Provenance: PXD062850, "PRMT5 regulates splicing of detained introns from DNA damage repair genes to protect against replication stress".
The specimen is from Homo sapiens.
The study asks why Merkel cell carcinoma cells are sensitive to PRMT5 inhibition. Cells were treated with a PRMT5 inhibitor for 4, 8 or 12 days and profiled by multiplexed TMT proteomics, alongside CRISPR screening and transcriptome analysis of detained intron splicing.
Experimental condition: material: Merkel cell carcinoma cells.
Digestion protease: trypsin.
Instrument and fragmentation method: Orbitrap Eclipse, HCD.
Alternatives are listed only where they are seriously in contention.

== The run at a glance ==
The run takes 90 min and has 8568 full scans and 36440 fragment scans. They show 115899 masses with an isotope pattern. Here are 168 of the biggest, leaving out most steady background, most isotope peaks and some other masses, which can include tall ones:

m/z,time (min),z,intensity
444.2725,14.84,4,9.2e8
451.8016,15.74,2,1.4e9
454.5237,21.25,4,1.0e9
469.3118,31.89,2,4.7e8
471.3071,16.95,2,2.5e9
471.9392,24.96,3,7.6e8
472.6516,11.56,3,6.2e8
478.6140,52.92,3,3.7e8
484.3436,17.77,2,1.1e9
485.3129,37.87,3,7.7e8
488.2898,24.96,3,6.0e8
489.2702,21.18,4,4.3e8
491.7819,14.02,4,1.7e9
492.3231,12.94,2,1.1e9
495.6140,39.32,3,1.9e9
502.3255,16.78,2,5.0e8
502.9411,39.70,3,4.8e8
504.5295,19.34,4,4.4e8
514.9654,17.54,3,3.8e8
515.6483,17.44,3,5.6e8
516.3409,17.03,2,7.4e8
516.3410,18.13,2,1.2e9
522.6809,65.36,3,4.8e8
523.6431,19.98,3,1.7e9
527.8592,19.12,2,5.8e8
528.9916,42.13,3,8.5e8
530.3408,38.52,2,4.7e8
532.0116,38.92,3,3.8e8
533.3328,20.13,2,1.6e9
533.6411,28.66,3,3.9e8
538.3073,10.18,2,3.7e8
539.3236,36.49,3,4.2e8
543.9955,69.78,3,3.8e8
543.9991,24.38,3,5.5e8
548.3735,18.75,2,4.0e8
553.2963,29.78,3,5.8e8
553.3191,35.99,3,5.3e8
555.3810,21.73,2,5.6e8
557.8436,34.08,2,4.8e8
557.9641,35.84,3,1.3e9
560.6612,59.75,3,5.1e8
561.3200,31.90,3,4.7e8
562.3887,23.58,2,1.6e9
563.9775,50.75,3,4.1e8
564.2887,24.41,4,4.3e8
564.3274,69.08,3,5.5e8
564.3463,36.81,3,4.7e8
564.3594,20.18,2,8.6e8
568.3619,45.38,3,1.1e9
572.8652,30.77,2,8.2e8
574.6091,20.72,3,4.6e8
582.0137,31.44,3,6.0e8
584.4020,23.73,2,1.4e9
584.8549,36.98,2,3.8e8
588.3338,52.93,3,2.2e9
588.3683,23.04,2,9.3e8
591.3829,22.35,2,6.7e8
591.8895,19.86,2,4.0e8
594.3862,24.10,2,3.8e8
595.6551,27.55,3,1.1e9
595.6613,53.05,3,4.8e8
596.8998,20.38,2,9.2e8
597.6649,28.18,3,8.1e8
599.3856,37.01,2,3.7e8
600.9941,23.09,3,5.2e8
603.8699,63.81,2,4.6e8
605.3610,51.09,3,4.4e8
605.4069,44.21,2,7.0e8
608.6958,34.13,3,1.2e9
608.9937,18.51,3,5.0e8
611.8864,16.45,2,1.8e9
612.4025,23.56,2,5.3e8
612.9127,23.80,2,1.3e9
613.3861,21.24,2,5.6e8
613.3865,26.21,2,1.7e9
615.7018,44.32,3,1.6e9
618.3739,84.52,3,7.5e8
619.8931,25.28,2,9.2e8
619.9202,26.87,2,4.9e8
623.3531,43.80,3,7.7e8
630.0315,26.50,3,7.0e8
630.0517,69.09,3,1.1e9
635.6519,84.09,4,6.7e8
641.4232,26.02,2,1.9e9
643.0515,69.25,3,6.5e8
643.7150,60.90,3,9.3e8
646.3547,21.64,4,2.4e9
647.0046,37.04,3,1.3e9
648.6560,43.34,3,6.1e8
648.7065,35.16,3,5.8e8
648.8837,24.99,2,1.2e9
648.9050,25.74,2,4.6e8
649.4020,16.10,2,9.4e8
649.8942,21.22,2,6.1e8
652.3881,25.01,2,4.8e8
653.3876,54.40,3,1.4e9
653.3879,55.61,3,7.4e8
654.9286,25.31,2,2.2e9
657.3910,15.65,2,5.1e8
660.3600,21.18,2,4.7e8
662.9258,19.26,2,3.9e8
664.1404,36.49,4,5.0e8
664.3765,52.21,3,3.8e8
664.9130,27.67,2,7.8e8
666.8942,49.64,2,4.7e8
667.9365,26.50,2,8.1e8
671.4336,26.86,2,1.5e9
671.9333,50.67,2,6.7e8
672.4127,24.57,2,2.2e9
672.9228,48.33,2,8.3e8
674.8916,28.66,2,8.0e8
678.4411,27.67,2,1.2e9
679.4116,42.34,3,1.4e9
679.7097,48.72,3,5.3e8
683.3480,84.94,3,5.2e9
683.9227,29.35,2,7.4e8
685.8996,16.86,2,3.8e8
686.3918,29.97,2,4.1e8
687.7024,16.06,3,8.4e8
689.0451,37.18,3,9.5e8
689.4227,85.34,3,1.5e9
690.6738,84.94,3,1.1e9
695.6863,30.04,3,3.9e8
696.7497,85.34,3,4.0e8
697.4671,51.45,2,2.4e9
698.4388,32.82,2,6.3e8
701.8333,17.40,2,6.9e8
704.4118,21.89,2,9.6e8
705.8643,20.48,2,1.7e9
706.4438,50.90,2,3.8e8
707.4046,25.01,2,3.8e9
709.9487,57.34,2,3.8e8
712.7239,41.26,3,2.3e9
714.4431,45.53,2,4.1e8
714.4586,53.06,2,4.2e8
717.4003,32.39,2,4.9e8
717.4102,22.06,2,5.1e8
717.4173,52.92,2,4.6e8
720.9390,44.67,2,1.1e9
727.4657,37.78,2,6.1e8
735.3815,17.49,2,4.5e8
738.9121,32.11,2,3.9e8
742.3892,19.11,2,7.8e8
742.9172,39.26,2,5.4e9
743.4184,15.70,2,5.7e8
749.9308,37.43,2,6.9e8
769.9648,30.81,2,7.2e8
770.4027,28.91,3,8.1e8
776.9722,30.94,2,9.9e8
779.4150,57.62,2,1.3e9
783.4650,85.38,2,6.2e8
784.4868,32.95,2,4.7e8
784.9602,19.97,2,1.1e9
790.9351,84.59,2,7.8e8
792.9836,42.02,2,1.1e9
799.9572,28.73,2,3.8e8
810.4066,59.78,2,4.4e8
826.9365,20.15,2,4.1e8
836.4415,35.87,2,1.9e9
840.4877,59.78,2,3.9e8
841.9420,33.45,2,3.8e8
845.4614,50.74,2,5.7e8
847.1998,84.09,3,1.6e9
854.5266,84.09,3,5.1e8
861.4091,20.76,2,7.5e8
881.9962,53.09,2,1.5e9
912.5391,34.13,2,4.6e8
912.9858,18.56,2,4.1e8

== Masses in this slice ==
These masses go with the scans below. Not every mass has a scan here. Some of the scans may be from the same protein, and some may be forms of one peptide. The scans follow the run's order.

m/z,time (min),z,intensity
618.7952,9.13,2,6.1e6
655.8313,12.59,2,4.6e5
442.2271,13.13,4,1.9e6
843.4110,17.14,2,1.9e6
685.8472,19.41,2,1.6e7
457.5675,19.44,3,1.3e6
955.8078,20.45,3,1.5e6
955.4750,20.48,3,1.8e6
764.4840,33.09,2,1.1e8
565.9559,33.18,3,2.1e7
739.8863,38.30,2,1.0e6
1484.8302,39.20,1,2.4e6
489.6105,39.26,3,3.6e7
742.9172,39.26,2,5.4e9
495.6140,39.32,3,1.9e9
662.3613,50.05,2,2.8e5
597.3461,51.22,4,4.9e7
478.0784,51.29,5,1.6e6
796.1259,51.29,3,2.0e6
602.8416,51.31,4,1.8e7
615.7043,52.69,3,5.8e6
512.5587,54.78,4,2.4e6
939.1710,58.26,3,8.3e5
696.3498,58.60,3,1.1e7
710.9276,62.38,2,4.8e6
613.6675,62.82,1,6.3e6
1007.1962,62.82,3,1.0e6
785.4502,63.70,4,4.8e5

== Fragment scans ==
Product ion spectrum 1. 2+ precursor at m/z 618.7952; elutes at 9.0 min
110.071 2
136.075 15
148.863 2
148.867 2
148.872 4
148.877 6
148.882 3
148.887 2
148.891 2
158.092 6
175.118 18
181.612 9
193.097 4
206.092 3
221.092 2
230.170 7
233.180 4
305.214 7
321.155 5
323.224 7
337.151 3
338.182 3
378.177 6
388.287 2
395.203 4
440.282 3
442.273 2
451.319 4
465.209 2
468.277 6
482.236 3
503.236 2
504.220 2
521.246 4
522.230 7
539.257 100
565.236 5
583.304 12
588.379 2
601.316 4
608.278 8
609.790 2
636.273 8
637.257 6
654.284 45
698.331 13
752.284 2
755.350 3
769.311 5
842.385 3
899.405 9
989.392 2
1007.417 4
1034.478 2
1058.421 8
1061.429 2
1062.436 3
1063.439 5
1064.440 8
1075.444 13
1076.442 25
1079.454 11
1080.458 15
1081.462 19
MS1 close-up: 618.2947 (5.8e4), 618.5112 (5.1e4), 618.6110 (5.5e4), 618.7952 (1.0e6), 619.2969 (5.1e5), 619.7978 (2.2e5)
Possible sequences:
1. (tmtpro)-YDN(deam)GSGYR, 99%
Protein: ATP-dependent RNA helicase A (DHX9, Q08211)
Fragment matches:
175.118	y1
338.182	y2
395.203	y3
482.236	y4
539.257	y5
654.284	y6
769.311	y7
468.277	b1
583.304	b2
698.331	b3
755.350	b4
842.385	b5
899.405	b6
158.092	y1-17
321.155	y2-17
378.177	y3-17
465.209	y4-17
521.246	y5-18
522.230	y5-17
636.273	y6-18
637.257	y6-17
752.284	y7-17
440.282	a1
609.790	precursor-18^2
193.097	internal-GY-28
221.092	internal-GY
136.075	immonium Y
305.214	whole tag

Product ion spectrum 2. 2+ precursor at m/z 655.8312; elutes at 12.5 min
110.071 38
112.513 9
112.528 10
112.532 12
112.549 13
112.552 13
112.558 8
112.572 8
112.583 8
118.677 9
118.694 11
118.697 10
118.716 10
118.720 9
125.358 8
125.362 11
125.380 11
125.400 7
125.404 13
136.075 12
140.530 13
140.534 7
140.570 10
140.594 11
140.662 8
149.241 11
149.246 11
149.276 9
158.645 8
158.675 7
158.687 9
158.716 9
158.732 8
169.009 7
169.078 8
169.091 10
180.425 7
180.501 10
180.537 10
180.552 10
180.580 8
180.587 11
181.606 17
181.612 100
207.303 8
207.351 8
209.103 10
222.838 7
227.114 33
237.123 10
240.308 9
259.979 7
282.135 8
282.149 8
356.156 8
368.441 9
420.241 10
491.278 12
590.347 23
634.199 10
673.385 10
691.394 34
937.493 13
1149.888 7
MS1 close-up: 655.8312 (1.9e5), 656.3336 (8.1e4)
Possible sequences:
1. (tmtpro)-DAVTYTEHA, 99%
Protein: Histone H4 (H4C1, P62805)
Fragment matches:
227.114	y2
356.156	y3
420.241	b1
491.278	b2
590.347	b3
691.394	b4
209.103	y2-18
673.385	b4-18
937.493	b6-18
110.071	immonium H
136.075	immonium Y

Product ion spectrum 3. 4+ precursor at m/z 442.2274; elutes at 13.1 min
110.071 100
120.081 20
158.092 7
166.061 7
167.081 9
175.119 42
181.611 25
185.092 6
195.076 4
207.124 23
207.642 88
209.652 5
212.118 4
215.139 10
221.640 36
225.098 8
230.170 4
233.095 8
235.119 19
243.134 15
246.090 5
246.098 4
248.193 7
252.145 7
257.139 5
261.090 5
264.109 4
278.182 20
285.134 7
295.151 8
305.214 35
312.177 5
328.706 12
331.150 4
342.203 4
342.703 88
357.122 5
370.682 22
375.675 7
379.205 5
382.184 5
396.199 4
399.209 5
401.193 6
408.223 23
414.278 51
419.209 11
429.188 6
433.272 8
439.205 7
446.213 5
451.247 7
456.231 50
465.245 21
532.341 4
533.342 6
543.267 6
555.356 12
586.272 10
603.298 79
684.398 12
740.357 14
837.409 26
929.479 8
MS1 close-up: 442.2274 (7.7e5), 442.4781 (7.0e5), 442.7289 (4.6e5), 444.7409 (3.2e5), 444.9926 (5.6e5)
Possible sequences:
1. (tmtpro)-HLEMNPHFGSHR, 99%
Protein: ATP-dependent RNA helicase A (DHX9, Q08211)
Fragment matches:
175.119	y1
312.177	y2
399.209	y3
456.231	y4
603.298	y5
740.357	y6
370.682	y6^2
837.409	y7
419.209	y7^2
221.640	b1^2
555.356	b2
278.182	b2^2
684.398	b3
342.703	b3^2
408.223	b4^2
929.479	b5
465.245	b5^2
158.092	y1-17
295.151	y2-17
382.184	y3-17
439.205	y4-17
586.272	y5-17
414.278	a1
207.124	internal-PH-28
215.139	internal-LE-28
225.098	internal-SH
233.095	internal-EM-28
235.119	internal-PH
243.134	internal-LE
246.090	internal-MN
257.139	internal-HF-28
261.090	internal-EM
285.134	internal-HF
429.188	internal-HFGS
110.071	immonium H
120.081	immonium F
305.214	whole tag

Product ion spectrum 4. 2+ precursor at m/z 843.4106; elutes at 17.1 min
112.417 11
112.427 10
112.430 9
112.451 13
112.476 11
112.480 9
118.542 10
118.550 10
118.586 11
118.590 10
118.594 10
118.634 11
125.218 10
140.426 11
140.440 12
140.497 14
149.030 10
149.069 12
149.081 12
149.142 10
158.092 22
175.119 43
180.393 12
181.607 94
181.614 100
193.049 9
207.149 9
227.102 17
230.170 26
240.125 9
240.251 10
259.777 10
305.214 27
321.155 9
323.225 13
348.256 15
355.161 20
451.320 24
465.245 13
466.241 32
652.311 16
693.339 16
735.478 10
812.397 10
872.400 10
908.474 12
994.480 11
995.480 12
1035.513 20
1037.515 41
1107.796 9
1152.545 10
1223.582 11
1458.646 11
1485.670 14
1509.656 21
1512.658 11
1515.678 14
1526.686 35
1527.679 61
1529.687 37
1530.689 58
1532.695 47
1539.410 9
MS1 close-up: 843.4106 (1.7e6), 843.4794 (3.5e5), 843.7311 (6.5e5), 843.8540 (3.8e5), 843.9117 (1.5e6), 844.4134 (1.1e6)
Possible sequences:
1. (tmtpro)-C(cam)ADELTPEQYR, 90%
Protein: Chondroitin sulfate N-acetylgalactosaminyltransferase 2 (CSGALNACT2, Q8N6G5)
Fragment matches:
175.119	y1
466.241	y3
1035.513	y8
465.245	b1
994.480	b6
158.092	y1-17
321.155	y2-17
305.214	whole tag
995.480	b6 iso1

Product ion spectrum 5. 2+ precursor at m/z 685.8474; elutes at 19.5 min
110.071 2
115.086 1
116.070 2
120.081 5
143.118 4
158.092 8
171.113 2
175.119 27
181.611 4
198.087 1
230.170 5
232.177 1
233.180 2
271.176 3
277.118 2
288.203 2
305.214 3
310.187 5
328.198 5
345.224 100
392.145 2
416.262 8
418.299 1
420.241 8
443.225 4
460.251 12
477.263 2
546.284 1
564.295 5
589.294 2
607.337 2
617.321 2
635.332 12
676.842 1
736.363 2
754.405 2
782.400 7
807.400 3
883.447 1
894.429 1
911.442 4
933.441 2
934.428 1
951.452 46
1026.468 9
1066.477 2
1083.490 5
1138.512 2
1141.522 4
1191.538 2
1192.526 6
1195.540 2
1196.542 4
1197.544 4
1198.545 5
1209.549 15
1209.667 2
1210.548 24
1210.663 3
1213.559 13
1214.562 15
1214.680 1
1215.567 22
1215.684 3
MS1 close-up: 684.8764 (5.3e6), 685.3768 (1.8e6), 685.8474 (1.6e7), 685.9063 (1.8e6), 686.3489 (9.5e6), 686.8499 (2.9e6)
Possible sequences:
1. (tmtpro)-DGSAFEDGLR, 99%
Protein: Double-stranded RNA-specific adenosine deaminase (ADAR, P55265)
Fragment matches:
175.119	y1
288.203	y2
345.224	y3
460.251	y4
589.294	y5
736.363	y6
807.400	y7
894.429	y8
951.452	y9
420.241	b1
477.263	b2
564.295	b3
635.332	b4
782.400	b5
911.442	b6
1026.468	b7
1083.490	b8
158.092	y1-17
271.176	y2-17
328.198	y3-17
443.225	y4-17
933.441	y9-18
934.428	y9-17
546.284	b3-18
617.321	b4-18
607.337	a4
754.405	a5
883.447	a6
676.842	precursor-18^2
143.118	internal-GL-28
171.113	internal-GL
277.118	internal-FE
392.145	internal-FED
120.081	immonium F
305.214	whole tag

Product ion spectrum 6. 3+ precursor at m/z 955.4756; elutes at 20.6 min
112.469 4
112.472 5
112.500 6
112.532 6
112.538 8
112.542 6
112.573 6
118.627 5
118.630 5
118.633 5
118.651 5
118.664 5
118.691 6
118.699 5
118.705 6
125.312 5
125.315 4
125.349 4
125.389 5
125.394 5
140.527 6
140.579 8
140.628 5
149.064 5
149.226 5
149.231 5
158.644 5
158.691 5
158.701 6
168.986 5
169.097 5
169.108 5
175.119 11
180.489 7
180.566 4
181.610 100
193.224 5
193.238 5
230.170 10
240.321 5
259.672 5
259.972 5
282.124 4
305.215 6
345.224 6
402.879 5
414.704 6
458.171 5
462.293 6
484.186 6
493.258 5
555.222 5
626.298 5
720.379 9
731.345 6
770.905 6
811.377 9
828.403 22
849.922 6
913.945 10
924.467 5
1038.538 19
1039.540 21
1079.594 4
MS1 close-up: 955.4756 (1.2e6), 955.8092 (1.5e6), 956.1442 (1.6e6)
Possible sequences:
1. (tmtpro)-AK(tmtpro)DEEEEEEEPLPPC(cam)EAVR, 90%
Protein: RUN domain-containing protein 1 (RUNDC1, Q96C34)
Fragment matches:
175.119	y1
345.224	y3
731.345	y6
828.403	y7
414.704	y7^2
1038.538	y9
462.293	b3^2
720.379	b7^2
913.945	b10^2
811.377	y7-17
924.467	y8-17
458.171	internal-PC(cam)EA
484.186	internal-PPC(cam)E
555.222	internal-PPC(cam)EA
305.215	whole tag
1039.540	y9 iso1

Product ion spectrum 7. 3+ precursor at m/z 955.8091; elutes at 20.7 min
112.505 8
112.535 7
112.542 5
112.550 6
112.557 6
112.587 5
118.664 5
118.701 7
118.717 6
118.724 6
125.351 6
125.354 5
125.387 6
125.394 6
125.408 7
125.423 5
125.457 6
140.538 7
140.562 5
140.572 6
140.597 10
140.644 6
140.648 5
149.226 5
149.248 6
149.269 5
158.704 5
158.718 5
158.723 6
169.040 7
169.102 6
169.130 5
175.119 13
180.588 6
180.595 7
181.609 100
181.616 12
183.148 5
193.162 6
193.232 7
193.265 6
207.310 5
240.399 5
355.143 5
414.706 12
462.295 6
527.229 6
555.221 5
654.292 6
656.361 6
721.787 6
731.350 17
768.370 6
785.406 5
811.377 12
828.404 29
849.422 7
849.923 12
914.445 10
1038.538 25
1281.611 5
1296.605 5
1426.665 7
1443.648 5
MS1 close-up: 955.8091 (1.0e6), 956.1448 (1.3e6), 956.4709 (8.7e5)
Possible sequences:
1. (tmtpro)-AK(tmtpro)DEEEEEEEPLPPC(cam)EAVR as its M+1 isotope, 90%
Protein: RUN domain-containing protein 1 (RUNDC1, Q96C34)
Fragment matches:
175.119	y1
731.350	y6
828.404	y7
414.706	y7^2
1038.538	y9
462.295	b3^2
849.422	b9^2
811.377	y7-17
355.143	internal-PPC(cam)
555.221	internal-PPC(cam)EA
654.292	internal-PPC(cam)EAV
849.923	b9^2 iso1

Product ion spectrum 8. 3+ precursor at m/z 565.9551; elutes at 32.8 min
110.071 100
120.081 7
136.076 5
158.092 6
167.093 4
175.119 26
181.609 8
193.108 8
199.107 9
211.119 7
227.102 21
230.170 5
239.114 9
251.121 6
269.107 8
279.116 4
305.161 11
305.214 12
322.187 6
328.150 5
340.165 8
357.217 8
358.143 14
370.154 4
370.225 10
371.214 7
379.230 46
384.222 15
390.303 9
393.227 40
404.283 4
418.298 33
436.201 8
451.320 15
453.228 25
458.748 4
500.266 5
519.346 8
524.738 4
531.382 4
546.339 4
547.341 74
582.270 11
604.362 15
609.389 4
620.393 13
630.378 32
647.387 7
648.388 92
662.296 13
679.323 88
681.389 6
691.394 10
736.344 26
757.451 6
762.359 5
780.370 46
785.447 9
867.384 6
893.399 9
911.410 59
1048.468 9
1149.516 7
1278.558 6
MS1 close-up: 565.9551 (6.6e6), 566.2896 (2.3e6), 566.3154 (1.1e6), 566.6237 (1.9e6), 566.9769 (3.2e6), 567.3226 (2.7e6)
Possible sequences:
1. (tmtpro)-LETHMTPEMFR, 99%
Protein: ATP-dependent RNA helicase A (DHX9, Q08211)
Fragment matches:
175.119	y1
322.187	y2
453.228	y3
582.270	y4
679.323	y5
340.165	y5^2
780.370	y6
911.410	y7
1048.468	y8
524.738	y8^2
1149.516	y9
1278.558	y10
418.298	b1
547.341	b2
648.388	b3
785.447	b4
393.227	b4^2
458.748	b5^2
158.092	y1-17
305.161	y2-17
436.201	y3-17
662.296	y5-17
762.359	y6-18
893.399	y7-18
630.378	b3-18
384.222	b4-18^2
500.266	b6-18^2
390.303	a1
519.346	a2
620.393	a3
757.451	a4
199.107	internal-TP
211.119	internal-TH-28
227.102	internal-PE
239.114	internal-TH
251.121	internal-MF-28
269.107	internal-HM
279.116	internal-MF
328.150	internal-TPE
358.143	internal-PEM
370.154	internal-THM
110.071	immonium H
120.081	immonium F
305.214	whole tag

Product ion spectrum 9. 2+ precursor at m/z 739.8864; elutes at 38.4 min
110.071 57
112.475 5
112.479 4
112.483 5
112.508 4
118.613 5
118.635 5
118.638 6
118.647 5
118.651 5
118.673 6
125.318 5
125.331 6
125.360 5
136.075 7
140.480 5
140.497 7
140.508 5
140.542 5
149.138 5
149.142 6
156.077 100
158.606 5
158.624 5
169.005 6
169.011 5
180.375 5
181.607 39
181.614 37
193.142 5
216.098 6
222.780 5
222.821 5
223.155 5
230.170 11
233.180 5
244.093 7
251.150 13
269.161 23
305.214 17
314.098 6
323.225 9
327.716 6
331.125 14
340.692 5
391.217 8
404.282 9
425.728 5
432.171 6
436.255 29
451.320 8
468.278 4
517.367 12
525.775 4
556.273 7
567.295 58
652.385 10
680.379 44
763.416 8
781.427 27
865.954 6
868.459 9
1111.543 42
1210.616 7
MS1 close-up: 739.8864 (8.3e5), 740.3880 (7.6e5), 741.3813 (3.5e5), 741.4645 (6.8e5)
Possible sequences:
1. (tmtpro)-MMITSQDVLH, 99%
Protein: Cytochrome c oxidase subunit 2 (MT-CO2, P00403)
Fragment matches:
156.077	y1
269.161	y2
436.255	b1
567.295	b2
680.379	b3
781.427	b4
868.459	b5
1111.543	b7
1210.616	b8
251.150	y2-18
763.416	b4-18
652.385	a3
216.098	internal-SQ
244.093	internal-QD
331.125	internal-SQD
432.171	internal-TSQD
110.071	immonium H
305.214	whole tag

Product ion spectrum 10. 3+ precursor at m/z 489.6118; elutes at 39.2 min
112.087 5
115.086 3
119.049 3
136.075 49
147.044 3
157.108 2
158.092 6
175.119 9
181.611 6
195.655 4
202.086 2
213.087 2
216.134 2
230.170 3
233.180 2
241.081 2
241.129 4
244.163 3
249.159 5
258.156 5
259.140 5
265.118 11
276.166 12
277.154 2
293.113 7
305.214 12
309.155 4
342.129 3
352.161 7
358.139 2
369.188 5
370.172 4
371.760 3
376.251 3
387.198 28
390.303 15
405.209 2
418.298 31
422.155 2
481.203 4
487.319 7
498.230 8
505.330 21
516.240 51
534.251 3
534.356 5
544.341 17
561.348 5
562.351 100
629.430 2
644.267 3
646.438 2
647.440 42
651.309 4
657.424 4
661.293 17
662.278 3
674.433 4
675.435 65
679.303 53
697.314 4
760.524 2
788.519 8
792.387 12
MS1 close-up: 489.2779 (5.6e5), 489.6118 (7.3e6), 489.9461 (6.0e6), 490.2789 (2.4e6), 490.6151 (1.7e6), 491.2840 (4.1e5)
Possible sequences: not identified

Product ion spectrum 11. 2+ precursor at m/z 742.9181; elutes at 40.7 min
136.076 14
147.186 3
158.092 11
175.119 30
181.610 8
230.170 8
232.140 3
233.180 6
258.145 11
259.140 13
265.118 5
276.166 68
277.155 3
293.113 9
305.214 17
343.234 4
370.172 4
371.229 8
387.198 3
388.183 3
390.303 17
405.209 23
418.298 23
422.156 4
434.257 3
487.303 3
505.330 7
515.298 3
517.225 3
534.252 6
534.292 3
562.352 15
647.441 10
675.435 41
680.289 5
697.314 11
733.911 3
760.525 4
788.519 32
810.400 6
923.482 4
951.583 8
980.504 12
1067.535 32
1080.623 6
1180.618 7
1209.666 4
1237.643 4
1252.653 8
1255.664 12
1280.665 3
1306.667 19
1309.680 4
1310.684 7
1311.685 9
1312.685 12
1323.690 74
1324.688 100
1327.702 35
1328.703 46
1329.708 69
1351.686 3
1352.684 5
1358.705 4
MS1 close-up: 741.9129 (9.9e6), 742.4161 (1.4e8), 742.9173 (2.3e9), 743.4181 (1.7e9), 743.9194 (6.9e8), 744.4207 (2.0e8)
Possible sequences:
1. (tmtpro)-ISGLIYEETR, 99%
Protein: Histone H4 (H4C1, P62805)
Fragment matches:
175.119	y1
276.166	y2
405.209	y3
534.252	y4
697.314	y5
810.400	y6
923.482	y7
980.504	y8
1067.535	y9
418.298	b1
505.330	b2
562.352	b3
675.435	b4
788.519	b5
951.583	b6
1080.623	b7
1209.666	b8
158.092	y1-17
259.140	y2-17
387.198	y3-18
388.183	y3-17
517.225	y4-17
680.289	y5-17
390.303	a1
647.441	a4
760.525	a5
733.911	precursor-18^2
258.145	internal-SGL
265.118	internal-YE-28
277.155	internal-IY
293.113	internal-YE
371.229	internal-SGLI
422.156	internal-YEE
136.076	immonium Y
305.214	whole tag

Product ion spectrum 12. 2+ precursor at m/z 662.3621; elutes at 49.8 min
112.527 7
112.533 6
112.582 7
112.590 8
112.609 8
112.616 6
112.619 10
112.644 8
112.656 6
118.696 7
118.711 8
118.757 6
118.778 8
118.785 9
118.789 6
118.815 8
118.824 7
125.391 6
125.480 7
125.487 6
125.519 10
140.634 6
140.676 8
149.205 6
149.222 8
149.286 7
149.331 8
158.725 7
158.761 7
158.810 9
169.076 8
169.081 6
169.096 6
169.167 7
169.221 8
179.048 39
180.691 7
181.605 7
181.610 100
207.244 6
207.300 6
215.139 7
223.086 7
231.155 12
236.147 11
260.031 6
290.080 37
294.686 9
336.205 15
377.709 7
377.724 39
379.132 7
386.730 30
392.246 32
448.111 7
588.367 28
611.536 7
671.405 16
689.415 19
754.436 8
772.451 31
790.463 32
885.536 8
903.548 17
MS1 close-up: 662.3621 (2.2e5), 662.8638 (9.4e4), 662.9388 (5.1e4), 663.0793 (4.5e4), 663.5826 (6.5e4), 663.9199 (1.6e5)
Possible sequences:
1. (tmtpro)-SPVTTLLEC(cam), 99%
Protein: Double-stranded RNA-specific adenosine deaminase (ADAR, P55265)
Fragment matches:
179.048	y1
392.246	b1
588.367	b3
689.415	b4
790.463	b5
903.548	b6
290.080	y2-18
671.405	b4-18
772.451	b5-18
885.536	b6-18

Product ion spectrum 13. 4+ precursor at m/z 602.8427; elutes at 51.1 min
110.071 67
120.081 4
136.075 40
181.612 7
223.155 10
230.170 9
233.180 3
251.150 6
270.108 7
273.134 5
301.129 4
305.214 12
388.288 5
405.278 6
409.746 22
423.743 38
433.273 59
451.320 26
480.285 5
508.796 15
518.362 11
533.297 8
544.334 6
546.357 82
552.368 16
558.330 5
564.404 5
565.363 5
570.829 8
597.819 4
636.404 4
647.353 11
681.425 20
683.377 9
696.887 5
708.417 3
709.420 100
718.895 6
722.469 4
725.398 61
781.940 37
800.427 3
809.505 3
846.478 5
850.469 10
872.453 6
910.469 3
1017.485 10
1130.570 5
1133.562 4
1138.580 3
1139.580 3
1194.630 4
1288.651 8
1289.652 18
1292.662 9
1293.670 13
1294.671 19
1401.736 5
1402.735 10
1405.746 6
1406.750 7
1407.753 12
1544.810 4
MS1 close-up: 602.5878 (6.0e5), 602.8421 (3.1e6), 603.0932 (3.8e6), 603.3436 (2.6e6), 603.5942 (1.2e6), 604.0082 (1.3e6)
Possible sequences:
1. (tmtpro)-QLYHLGVVEAYSGLTK(tmtpro) with a sodium ion in place of a proton (+21.982 Da); the site is not settled, 90%
Protein: ATP-dependent RNA helicase A (DHX9, Q08211)
Fragment matches:
451.320	y1
552.368	y2
722.469	y4
809.505	y5
1194.630	y8
597.819	y8^2
647.353	y9^2
696.887	y10^2
725.398	y11^2
781.940	y12^2
850.469	y13^2
433.273	b1
546.357	b2
709.420	b3
846.478	b4
423.743	b4^2
480.285	b5^2
508.796	b6^2
558.330	b7^2
683.377	b9^2
718.895	b10^2
800.427	b11^2
872.453	b13^2
405.278	a1
518.362	a2
681.425	a3
223.155	internal-HL-28
251.150	internal-HL
273.134	internal-YH-28
301.129	internal-YH
110.071	immonium H
136.075	immonium Y
305.214	whole tag

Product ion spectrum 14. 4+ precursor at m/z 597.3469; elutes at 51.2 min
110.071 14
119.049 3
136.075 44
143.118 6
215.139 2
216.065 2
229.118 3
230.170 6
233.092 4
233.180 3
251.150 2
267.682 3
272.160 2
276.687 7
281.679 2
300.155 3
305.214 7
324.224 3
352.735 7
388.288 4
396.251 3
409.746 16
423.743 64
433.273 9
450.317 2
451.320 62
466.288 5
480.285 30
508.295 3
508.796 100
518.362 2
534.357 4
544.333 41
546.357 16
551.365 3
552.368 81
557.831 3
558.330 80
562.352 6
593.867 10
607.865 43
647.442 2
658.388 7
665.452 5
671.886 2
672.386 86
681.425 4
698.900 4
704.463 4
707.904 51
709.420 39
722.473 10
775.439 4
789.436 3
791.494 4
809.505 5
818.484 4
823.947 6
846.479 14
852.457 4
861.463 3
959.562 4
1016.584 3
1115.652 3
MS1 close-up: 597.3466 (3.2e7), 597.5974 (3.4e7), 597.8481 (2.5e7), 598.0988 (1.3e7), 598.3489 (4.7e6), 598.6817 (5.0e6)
Against scan 13, the neutral mass is about 21.98 Da lighter. Shared peaks include that scan's b4^2, b5^2, b6^2, b7^2, y1, y2, y4 and y5. Moved by the same mass, divided by the ion's charge: scan 13's b9^2 to 672.386, b10^2 to 707.904, b11^2 to 789.436, b13^2 to 861.463.
Possible sequences:
1. (tmtpro)-QLYHLGVVEAYSGLTK(tmtpro), 99%
Protein: ATP-dependent RNA helicase A (DHX9, Q08211)
Fragment matches:
451.320	y1
552.368	y2
276.687	y2^2
665.452	y3
722.473	y4
809.505	y5
433.273	b1
546.357	b2
709.420	b3
846.479	b4
423.743	b4^2
959.562	b5
480.285	b5^2
1016.584	b6
508.796	b6^2
1115.652	b7
558.330	b7^2
607.865	b8^2
672.386	b9^2
707.904	b10^2
789.436	b11^2
861.463	b13^2
534.357	y2-18
267.682	y2-18^2
647.442	y3-18
324.224	y3-18^2
704.463	y4-18
352.735	y4-18^2
791.494	y5-18
396.251	y5-18^2
698.900	b10-18^2
823.947	b12-18^2
852.457	b13-18^2
518.362	a2
681.425	a3
818.484	a4
215.139	internal-LT
229.118	internal-VE
251.150	internal-HL
272.160	internal-GLT
300.155	internal-VEA
110.071	immonium H
136.075	immonium Y
305.214	whole tag

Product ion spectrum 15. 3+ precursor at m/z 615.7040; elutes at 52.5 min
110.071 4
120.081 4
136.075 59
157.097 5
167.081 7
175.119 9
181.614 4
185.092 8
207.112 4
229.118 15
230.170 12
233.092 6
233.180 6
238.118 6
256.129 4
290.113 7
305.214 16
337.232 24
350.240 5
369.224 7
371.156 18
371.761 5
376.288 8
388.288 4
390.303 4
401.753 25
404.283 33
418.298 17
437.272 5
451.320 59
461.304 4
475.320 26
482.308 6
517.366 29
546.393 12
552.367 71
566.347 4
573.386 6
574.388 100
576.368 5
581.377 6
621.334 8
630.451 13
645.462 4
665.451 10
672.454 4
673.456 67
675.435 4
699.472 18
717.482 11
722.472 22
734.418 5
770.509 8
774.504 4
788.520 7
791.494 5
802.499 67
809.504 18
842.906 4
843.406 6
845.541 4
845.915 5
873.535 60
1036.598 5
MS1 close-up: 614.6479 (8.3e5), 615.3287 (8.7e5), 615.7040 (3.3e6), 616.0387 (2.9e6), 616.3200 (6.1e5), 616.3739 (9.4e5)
Against scan 14, the neutral mass is about 541.27 Da lighter. Shared peaks include scan 14's y1, y2, y3, y4 and y5. Moved by the same mass: that scan's b5 to 418.298 (b1 here), b6 to 475.320 (b2 here), b7 to 574.388 (b3 here).
Possible sequences:
1. (tmtpro)-LGVVEAYSGLTK(tmtpro), 99%
Protein: ATP-dependent RNA helicase A (DHX9, Q08211)
Fragment matches:
451.320	y1
552.367	y2
665.451	y3
722.472	y4
809.504	y5
418.298	b1
475.320	b2
574.388	b3
673.456	b4
802.499	b5
873.535	b6
1036.598	b7
791.494	y5-18
390.303	a1
546.393	a3
645.462	a4
774.504	a5
845.541	a6
157.097	internal-GV
229.118	internal-VE
136.075	immonium Y
305.214	whole tag

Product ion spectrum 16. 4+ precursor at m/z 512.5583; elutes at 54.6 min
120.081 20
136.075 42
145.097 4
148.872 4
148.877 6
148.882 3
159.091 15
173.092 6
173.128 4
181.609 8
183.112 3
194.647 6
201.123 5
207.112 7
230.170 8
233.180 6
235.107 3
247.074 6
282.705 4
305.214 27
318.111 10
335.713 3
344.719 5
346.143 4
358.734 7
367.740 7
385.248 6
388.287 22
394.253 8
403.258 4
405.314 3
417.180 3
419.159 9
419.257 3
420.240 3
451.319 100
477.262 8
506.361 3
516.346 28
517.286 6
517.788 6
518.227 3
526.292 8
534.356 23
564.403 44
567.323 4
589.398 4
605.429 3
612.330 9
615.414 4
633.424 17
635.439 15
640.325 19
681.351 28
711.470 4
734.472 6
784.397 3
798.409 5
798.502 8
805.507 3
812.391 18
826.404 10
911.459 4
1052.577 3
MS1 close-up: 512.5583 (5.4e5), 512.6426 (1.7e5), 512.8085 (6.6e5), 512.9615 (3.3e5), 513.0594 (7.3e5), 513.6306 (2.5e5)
Possible sequences:
1. K(tmtpro)TVTAMDVVYALK(tmtpro), 95%
Protein: Histone H4 (H4C1, P62805)
Fragment matches:
451.319	y1
564.403	y2
282.705	y2^2
635.439	y3
798.502	y4
534.356	b2
633.424	b3
734.472	b4
367.740	b4^2
805.507	b5
403.258	b5^2
526.292	b7^2
516.346	b2-18
615.414	b3-18
358.734	b4-18^2
394.253	b5-18^2
517.286	b7-18^2
405.314	a1
506.361	a2
605.429	a3
145.097	internal-TA-28
173.092	internal-TA
173.128	internal-TV-28
183.112	internal-TV-18
201.123	internal-TV
207.112	internal-YA-28
235.107	internal-YA
247.074	internal-MD
318.111	internal-AMD
346.143	internal-MDV
417.180	internal-AMDV
419.159	internal-TAMD
136.075	immonium Y
305.214	whole tag
517.788	b7-18^2 iso1

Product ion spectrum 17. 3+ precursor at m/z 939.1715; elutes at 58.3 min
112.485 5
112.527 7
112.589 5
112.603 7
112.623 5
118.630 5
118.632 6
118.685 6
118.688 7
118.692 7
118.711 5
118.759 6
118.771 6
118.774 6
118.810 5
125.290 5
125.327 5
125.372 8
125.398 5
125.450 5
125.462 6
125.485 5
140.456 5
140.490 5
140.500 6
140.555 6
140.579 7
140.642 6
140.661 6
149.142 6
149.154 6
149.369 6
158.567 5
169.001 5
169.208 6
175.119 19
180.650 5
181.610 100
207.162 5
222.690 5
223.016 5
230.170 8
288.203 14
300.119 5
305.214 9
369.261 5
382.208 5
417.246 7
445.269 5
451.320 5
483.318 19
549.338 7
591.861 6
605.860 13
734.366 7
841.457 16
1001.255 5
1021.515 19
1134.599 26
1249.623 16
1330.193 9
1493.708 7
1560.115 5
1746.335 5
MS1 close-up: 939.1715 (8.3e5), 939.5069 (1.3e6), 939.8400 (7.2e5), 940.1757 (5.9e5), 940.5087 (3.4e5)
Possible sequences:
1. (tmtpro)-K(tmtpro)LDMNLNEDISSLSTEELR, 99%
Protein: RUN domain-containing protein 1 (RUNDC1, Q96C34)
Fragment matches:
175.119	y1
288.203	y2
417.246	y3
734.366	y6
1021.515	y9
1134.599	y10
1249.623	y11
369.261	b1^2
483.318	b3^2
605.860	b5^2
841.457	b9^2
305.214	whole tag

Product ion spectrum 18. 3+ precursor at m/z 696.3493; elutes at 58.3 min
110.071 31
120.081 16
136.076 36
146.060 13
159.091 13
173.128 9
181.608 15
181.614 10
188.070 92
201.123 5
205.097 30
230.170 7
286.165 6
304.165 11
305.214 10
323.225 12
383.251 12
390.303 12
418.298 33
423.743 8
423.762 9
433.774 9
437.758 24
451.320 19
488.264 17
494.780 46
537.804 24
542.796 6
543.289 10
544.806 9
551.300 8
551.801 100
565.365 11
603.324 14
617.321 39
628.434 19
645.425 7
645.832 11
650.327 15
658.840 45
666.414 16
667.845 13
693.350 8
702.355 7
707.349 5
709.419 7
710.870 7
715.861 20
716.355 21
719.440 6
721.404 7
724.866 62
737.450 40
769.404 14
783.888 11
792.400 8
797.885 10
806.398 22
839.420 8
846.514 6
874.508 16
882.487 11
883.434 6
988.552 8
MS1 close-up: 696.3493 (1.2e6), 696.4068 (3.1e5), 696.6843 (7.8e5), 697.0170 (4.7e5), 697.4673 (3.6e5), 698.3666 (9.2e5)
Possible sequences:
1. (tmtpro)-LFTAHNNMTNYATVW, 99%
Protein: ATP-dependent RNA helicase A (DHX9, Q08211)
Fragment matches:
205.097	y1
304.165	y2
418.298	b1
565.365	b2
666.414	b3
737.450	b4
874.508	b5
437.758	b5^2
988.552	b6
494.780	b6^2
551.801	b7^2
617.321	b8^2
667.845	b9^2
724.866	b10^2
806.398	b11^2
719.440	b4-18
542.796	b7-18^2
543.289	b7-17^2
658.840	b9-18^2
715.861	b10-18^2
716.355	b10-17^2
797.885	b11-17^2
883.434	b13-18^2
390.303	a1
846.514	a5
173.128	internal-TV-28
201.123	internal-TV
110.071	immonium H
120.081	immonium F
136.076	immonium Y
159.091	immonium W
305.214	whole tag

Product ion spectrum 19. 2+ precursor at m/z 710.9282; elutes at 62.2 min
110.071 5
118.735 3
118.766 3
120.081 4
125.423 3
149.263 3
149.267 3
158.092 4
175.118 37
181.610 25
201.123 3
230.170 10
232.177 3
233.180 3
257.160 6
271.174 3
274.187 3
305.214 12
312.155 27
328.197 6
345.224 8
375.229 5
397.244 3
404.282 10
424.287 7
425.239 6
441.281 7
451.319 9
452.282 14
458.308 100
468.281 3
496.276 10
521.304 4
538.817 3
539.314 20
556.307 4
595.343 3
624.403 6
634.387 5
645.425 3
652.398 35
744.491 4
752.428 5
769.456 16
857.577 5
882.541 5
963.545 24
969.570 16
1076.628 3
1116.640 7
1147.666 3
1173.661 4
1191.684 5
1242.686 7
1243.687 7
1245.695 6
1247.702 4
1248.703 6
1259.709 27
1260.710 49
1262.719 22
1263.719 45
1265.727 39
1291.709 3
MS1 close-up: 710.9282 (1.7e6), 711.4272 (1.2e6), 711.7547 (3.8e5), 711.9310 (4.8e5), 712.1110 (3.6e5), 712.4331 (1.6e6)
Possible sequences:
1. (tmtpro)-FSLPVDLAVR, 99%
Protein: RUN domain-containing protein 1 (RUNDC1, Q96C34)
Fragment matches:
175.118	y1
274.187	y2
345.224	y3
458.308	y4
769.456	y7
882.541	y8
969.570	y9
452.282	b1
539.314	b2
652.398	b3
963.545	b6
1076.628	b7
1147.666	b8
158.092	y1-17
257.160	y2-17
328.197	y3-17
441.281	y4-17
556.307	y5-17
752.428	y7-17
521.304	b2-18
634.387	b3-18
424.287	a1
624.403	a3
201.123	internal-SL
312.155	internal-PVD
397.244	internal-SLPV
425.239	internal-LPVD
496.276	internal-PVDLA
595.343	internal-PVDLAV
120.081	immonium F
305.214	whole tag

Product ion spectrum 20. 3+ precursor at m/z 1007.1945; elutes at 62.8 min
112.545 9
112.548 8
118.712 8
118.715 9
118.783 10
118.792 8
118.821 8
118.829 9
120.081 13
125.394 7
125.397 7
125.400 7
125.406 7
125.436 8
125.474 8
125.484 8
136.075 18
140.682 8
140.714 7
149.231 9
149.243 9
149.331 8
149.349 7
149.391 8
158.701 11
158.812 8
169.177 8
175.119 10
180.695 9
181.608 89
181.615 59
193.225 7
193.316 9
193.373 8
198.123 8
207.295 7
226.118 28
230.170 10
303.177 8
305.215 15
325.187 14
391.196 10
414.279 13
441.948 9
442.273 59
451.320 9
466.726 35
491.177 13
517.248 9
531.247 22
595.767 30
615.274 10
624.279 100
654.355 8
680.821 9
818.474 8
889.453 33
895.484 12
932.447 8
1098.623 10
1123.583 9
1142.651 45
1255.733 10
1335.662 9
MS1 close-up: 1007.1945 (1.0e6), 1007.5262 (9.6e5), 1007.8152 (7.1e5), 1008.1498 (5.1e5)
Possible sequences:
1. (tmtpro)-HPDYDEEGLYGAILPQVVTAGTITR, 90%
Protein: DNA polymerase subunit gamma-1 (POLG, P54098)
Fragment matches:
175.119	y1
818.474	y8
1142.651	y11
1255.733	y12
442.273	b1
654.355	b3
932.447	b5
466.726	b5^2
531.247	b6^2
595.767	b7^2
624.279	b8^2
680.821	b9^2
615.274	b8-18^2
414.279	a1
325.187	internal-PQV
391.196	internal-GLYG
491.177	internal-PDYD
136.075	immonium Y
305.215	whole tag

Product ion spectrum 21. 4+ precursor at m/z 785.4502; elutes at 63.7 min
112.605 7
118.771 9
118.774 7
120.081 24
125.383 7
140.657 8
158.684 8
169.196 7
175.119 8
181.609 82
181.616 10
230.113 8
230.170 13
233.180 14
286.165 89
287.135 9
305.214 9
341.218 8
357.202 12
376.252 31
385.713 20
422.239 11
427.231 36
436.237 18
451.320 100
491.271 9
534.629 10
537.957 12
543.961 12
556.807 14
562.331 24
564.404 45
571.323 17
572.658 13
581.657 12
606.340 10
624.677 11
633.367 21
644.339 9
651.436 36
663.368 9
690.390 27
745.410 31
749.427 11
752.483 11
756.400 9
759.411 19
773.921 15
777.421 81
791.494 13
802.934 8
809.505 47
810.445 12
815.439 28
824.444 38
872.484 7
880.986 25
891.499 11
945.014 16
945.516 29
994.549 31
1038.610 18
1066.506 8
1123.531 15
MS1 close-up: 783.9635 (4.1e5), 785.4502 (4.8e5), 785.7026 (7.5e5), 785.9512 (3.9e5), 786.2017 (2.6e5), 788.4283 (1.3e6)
Possible sequences: no peptide assigned

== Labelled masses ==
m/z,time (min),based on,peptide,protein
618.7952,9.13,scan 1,(tmtpro)-YDN(deam)GSGYR,DHX9
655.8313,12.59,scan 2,(tmtpro)-DAVTYTEHA,H4C1
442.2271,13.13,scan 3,(tmtpro)-HLEMNPHFGSHR,DHX9
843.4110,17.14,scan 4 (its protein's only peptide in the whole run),(tmtpro)-C(cam)ADELTPEQYR,CSGALNACT2 (rests on one peptide)
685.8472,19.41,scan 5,(tmtpro)-DGSAFEDGLR,ADAR
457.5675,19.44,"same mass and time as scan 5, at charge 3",(tmtpro)-DGSAFEDGLR,ADAR
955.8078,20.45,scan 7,(tmtpro)-AK(tmtpro)DEEEEEEEPLPPC(cam)EAVR as its M+1 isotope,RUNDC1
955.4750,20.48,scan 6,(tmtpro)-AK(tmtpro)DEEEEEEEPLPPC(cam)EAVR,RUNDC1
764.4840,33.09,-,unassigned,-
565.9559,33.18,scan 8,(tmtpro)-LETHMTPEMFR,DHX9
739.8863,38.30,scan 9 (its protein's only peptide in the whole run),(tmtpro)-MMITSQDVLH,MT-CO2 (rests on one peptide)
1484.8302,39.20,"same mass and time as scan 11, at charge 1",(tmtpro)-ISGLIYEETR,H4C1
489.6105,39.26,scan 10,unassigned,-
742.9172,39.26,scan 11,(tmtpro)-ISGLIYEETR,H4C1
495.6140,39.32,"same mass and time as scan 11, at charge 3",(tmtpro)-ISGLIYEETR,H4C1
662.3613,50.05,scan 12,(tmtpro)-SPVTTLLEC(cam),ADAR
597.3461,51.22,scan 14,(tmtpro)-QLYHLGVVEAYSGLTK(tmtpro),DHX9
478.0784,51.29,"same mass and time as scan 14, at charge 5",(tmtpro)-QLYHLGVVEAYSGLTK(tmtpro),DHX9
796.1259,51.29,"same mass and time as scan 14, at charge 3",(tmtpro)-QLYHLGVVEAYSGLTK(tmtpro),DHX9
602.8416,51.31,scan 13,"(tmtpro)-QLYHLGVVEAYSGLTK(tmtpro), carrying a sodium ion in place of a proton (+21.982 Da) at an undetermined site",DHX9
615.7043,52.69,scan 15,(tmtpro)-LGVVEAYSGLTK(tmtpro),DHX9
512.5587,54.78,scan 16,K(tmtpro)TVTAMDVVYALK(tmtpro),H4C1
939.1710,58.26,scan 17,(tmtpro)-K(tmtpro)LDMNLNEDISSLSTEELR,RUNDC1
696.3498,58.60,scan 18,(tmtpro)-LFTAHNNMTNYATVW,DHX9
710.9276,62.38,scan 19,(tmtpro)-FSLPVDLAVR,RUNDC1
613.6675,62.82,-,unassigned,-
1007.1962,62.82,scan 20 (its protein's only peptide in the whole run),(tmtpro)-HPDYDEEGLYGAILPQVVTAGTITR,POLG (rests on one peptide)
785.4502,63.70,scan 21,unassigned,-

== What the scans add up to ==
- Scans 1, 3, 8, 13, 14, 15 and 18: 6 peptides of ATP-dependent RNA helicase A (DHX9, Q08211). These scans cover residues 249-264, 669-680, 738-752, 785-795 and 1167-1174 of its 1270 residues.
- Scans 2, 11 and 16: 3 peptides of Histone H4 (H4C1, P62805). These scans cover residues 47-56, 69-77 and 80-92 of its 103 residues.
- Scans 5 and 12: 2 peptides of Double-stranded RNA-specific adenosine deaminase (ADAR, P55265). These scans cover residues 614-622 and 1087-1096 of its 1226 residues.
- Scans 6, 7, 17 and 19: 3 peptides of RUN domain-containing protein 1 (RUNDC1, Q96C34). These scans cover residues 21-39, 228-246 and 595-604 of its 613 residues.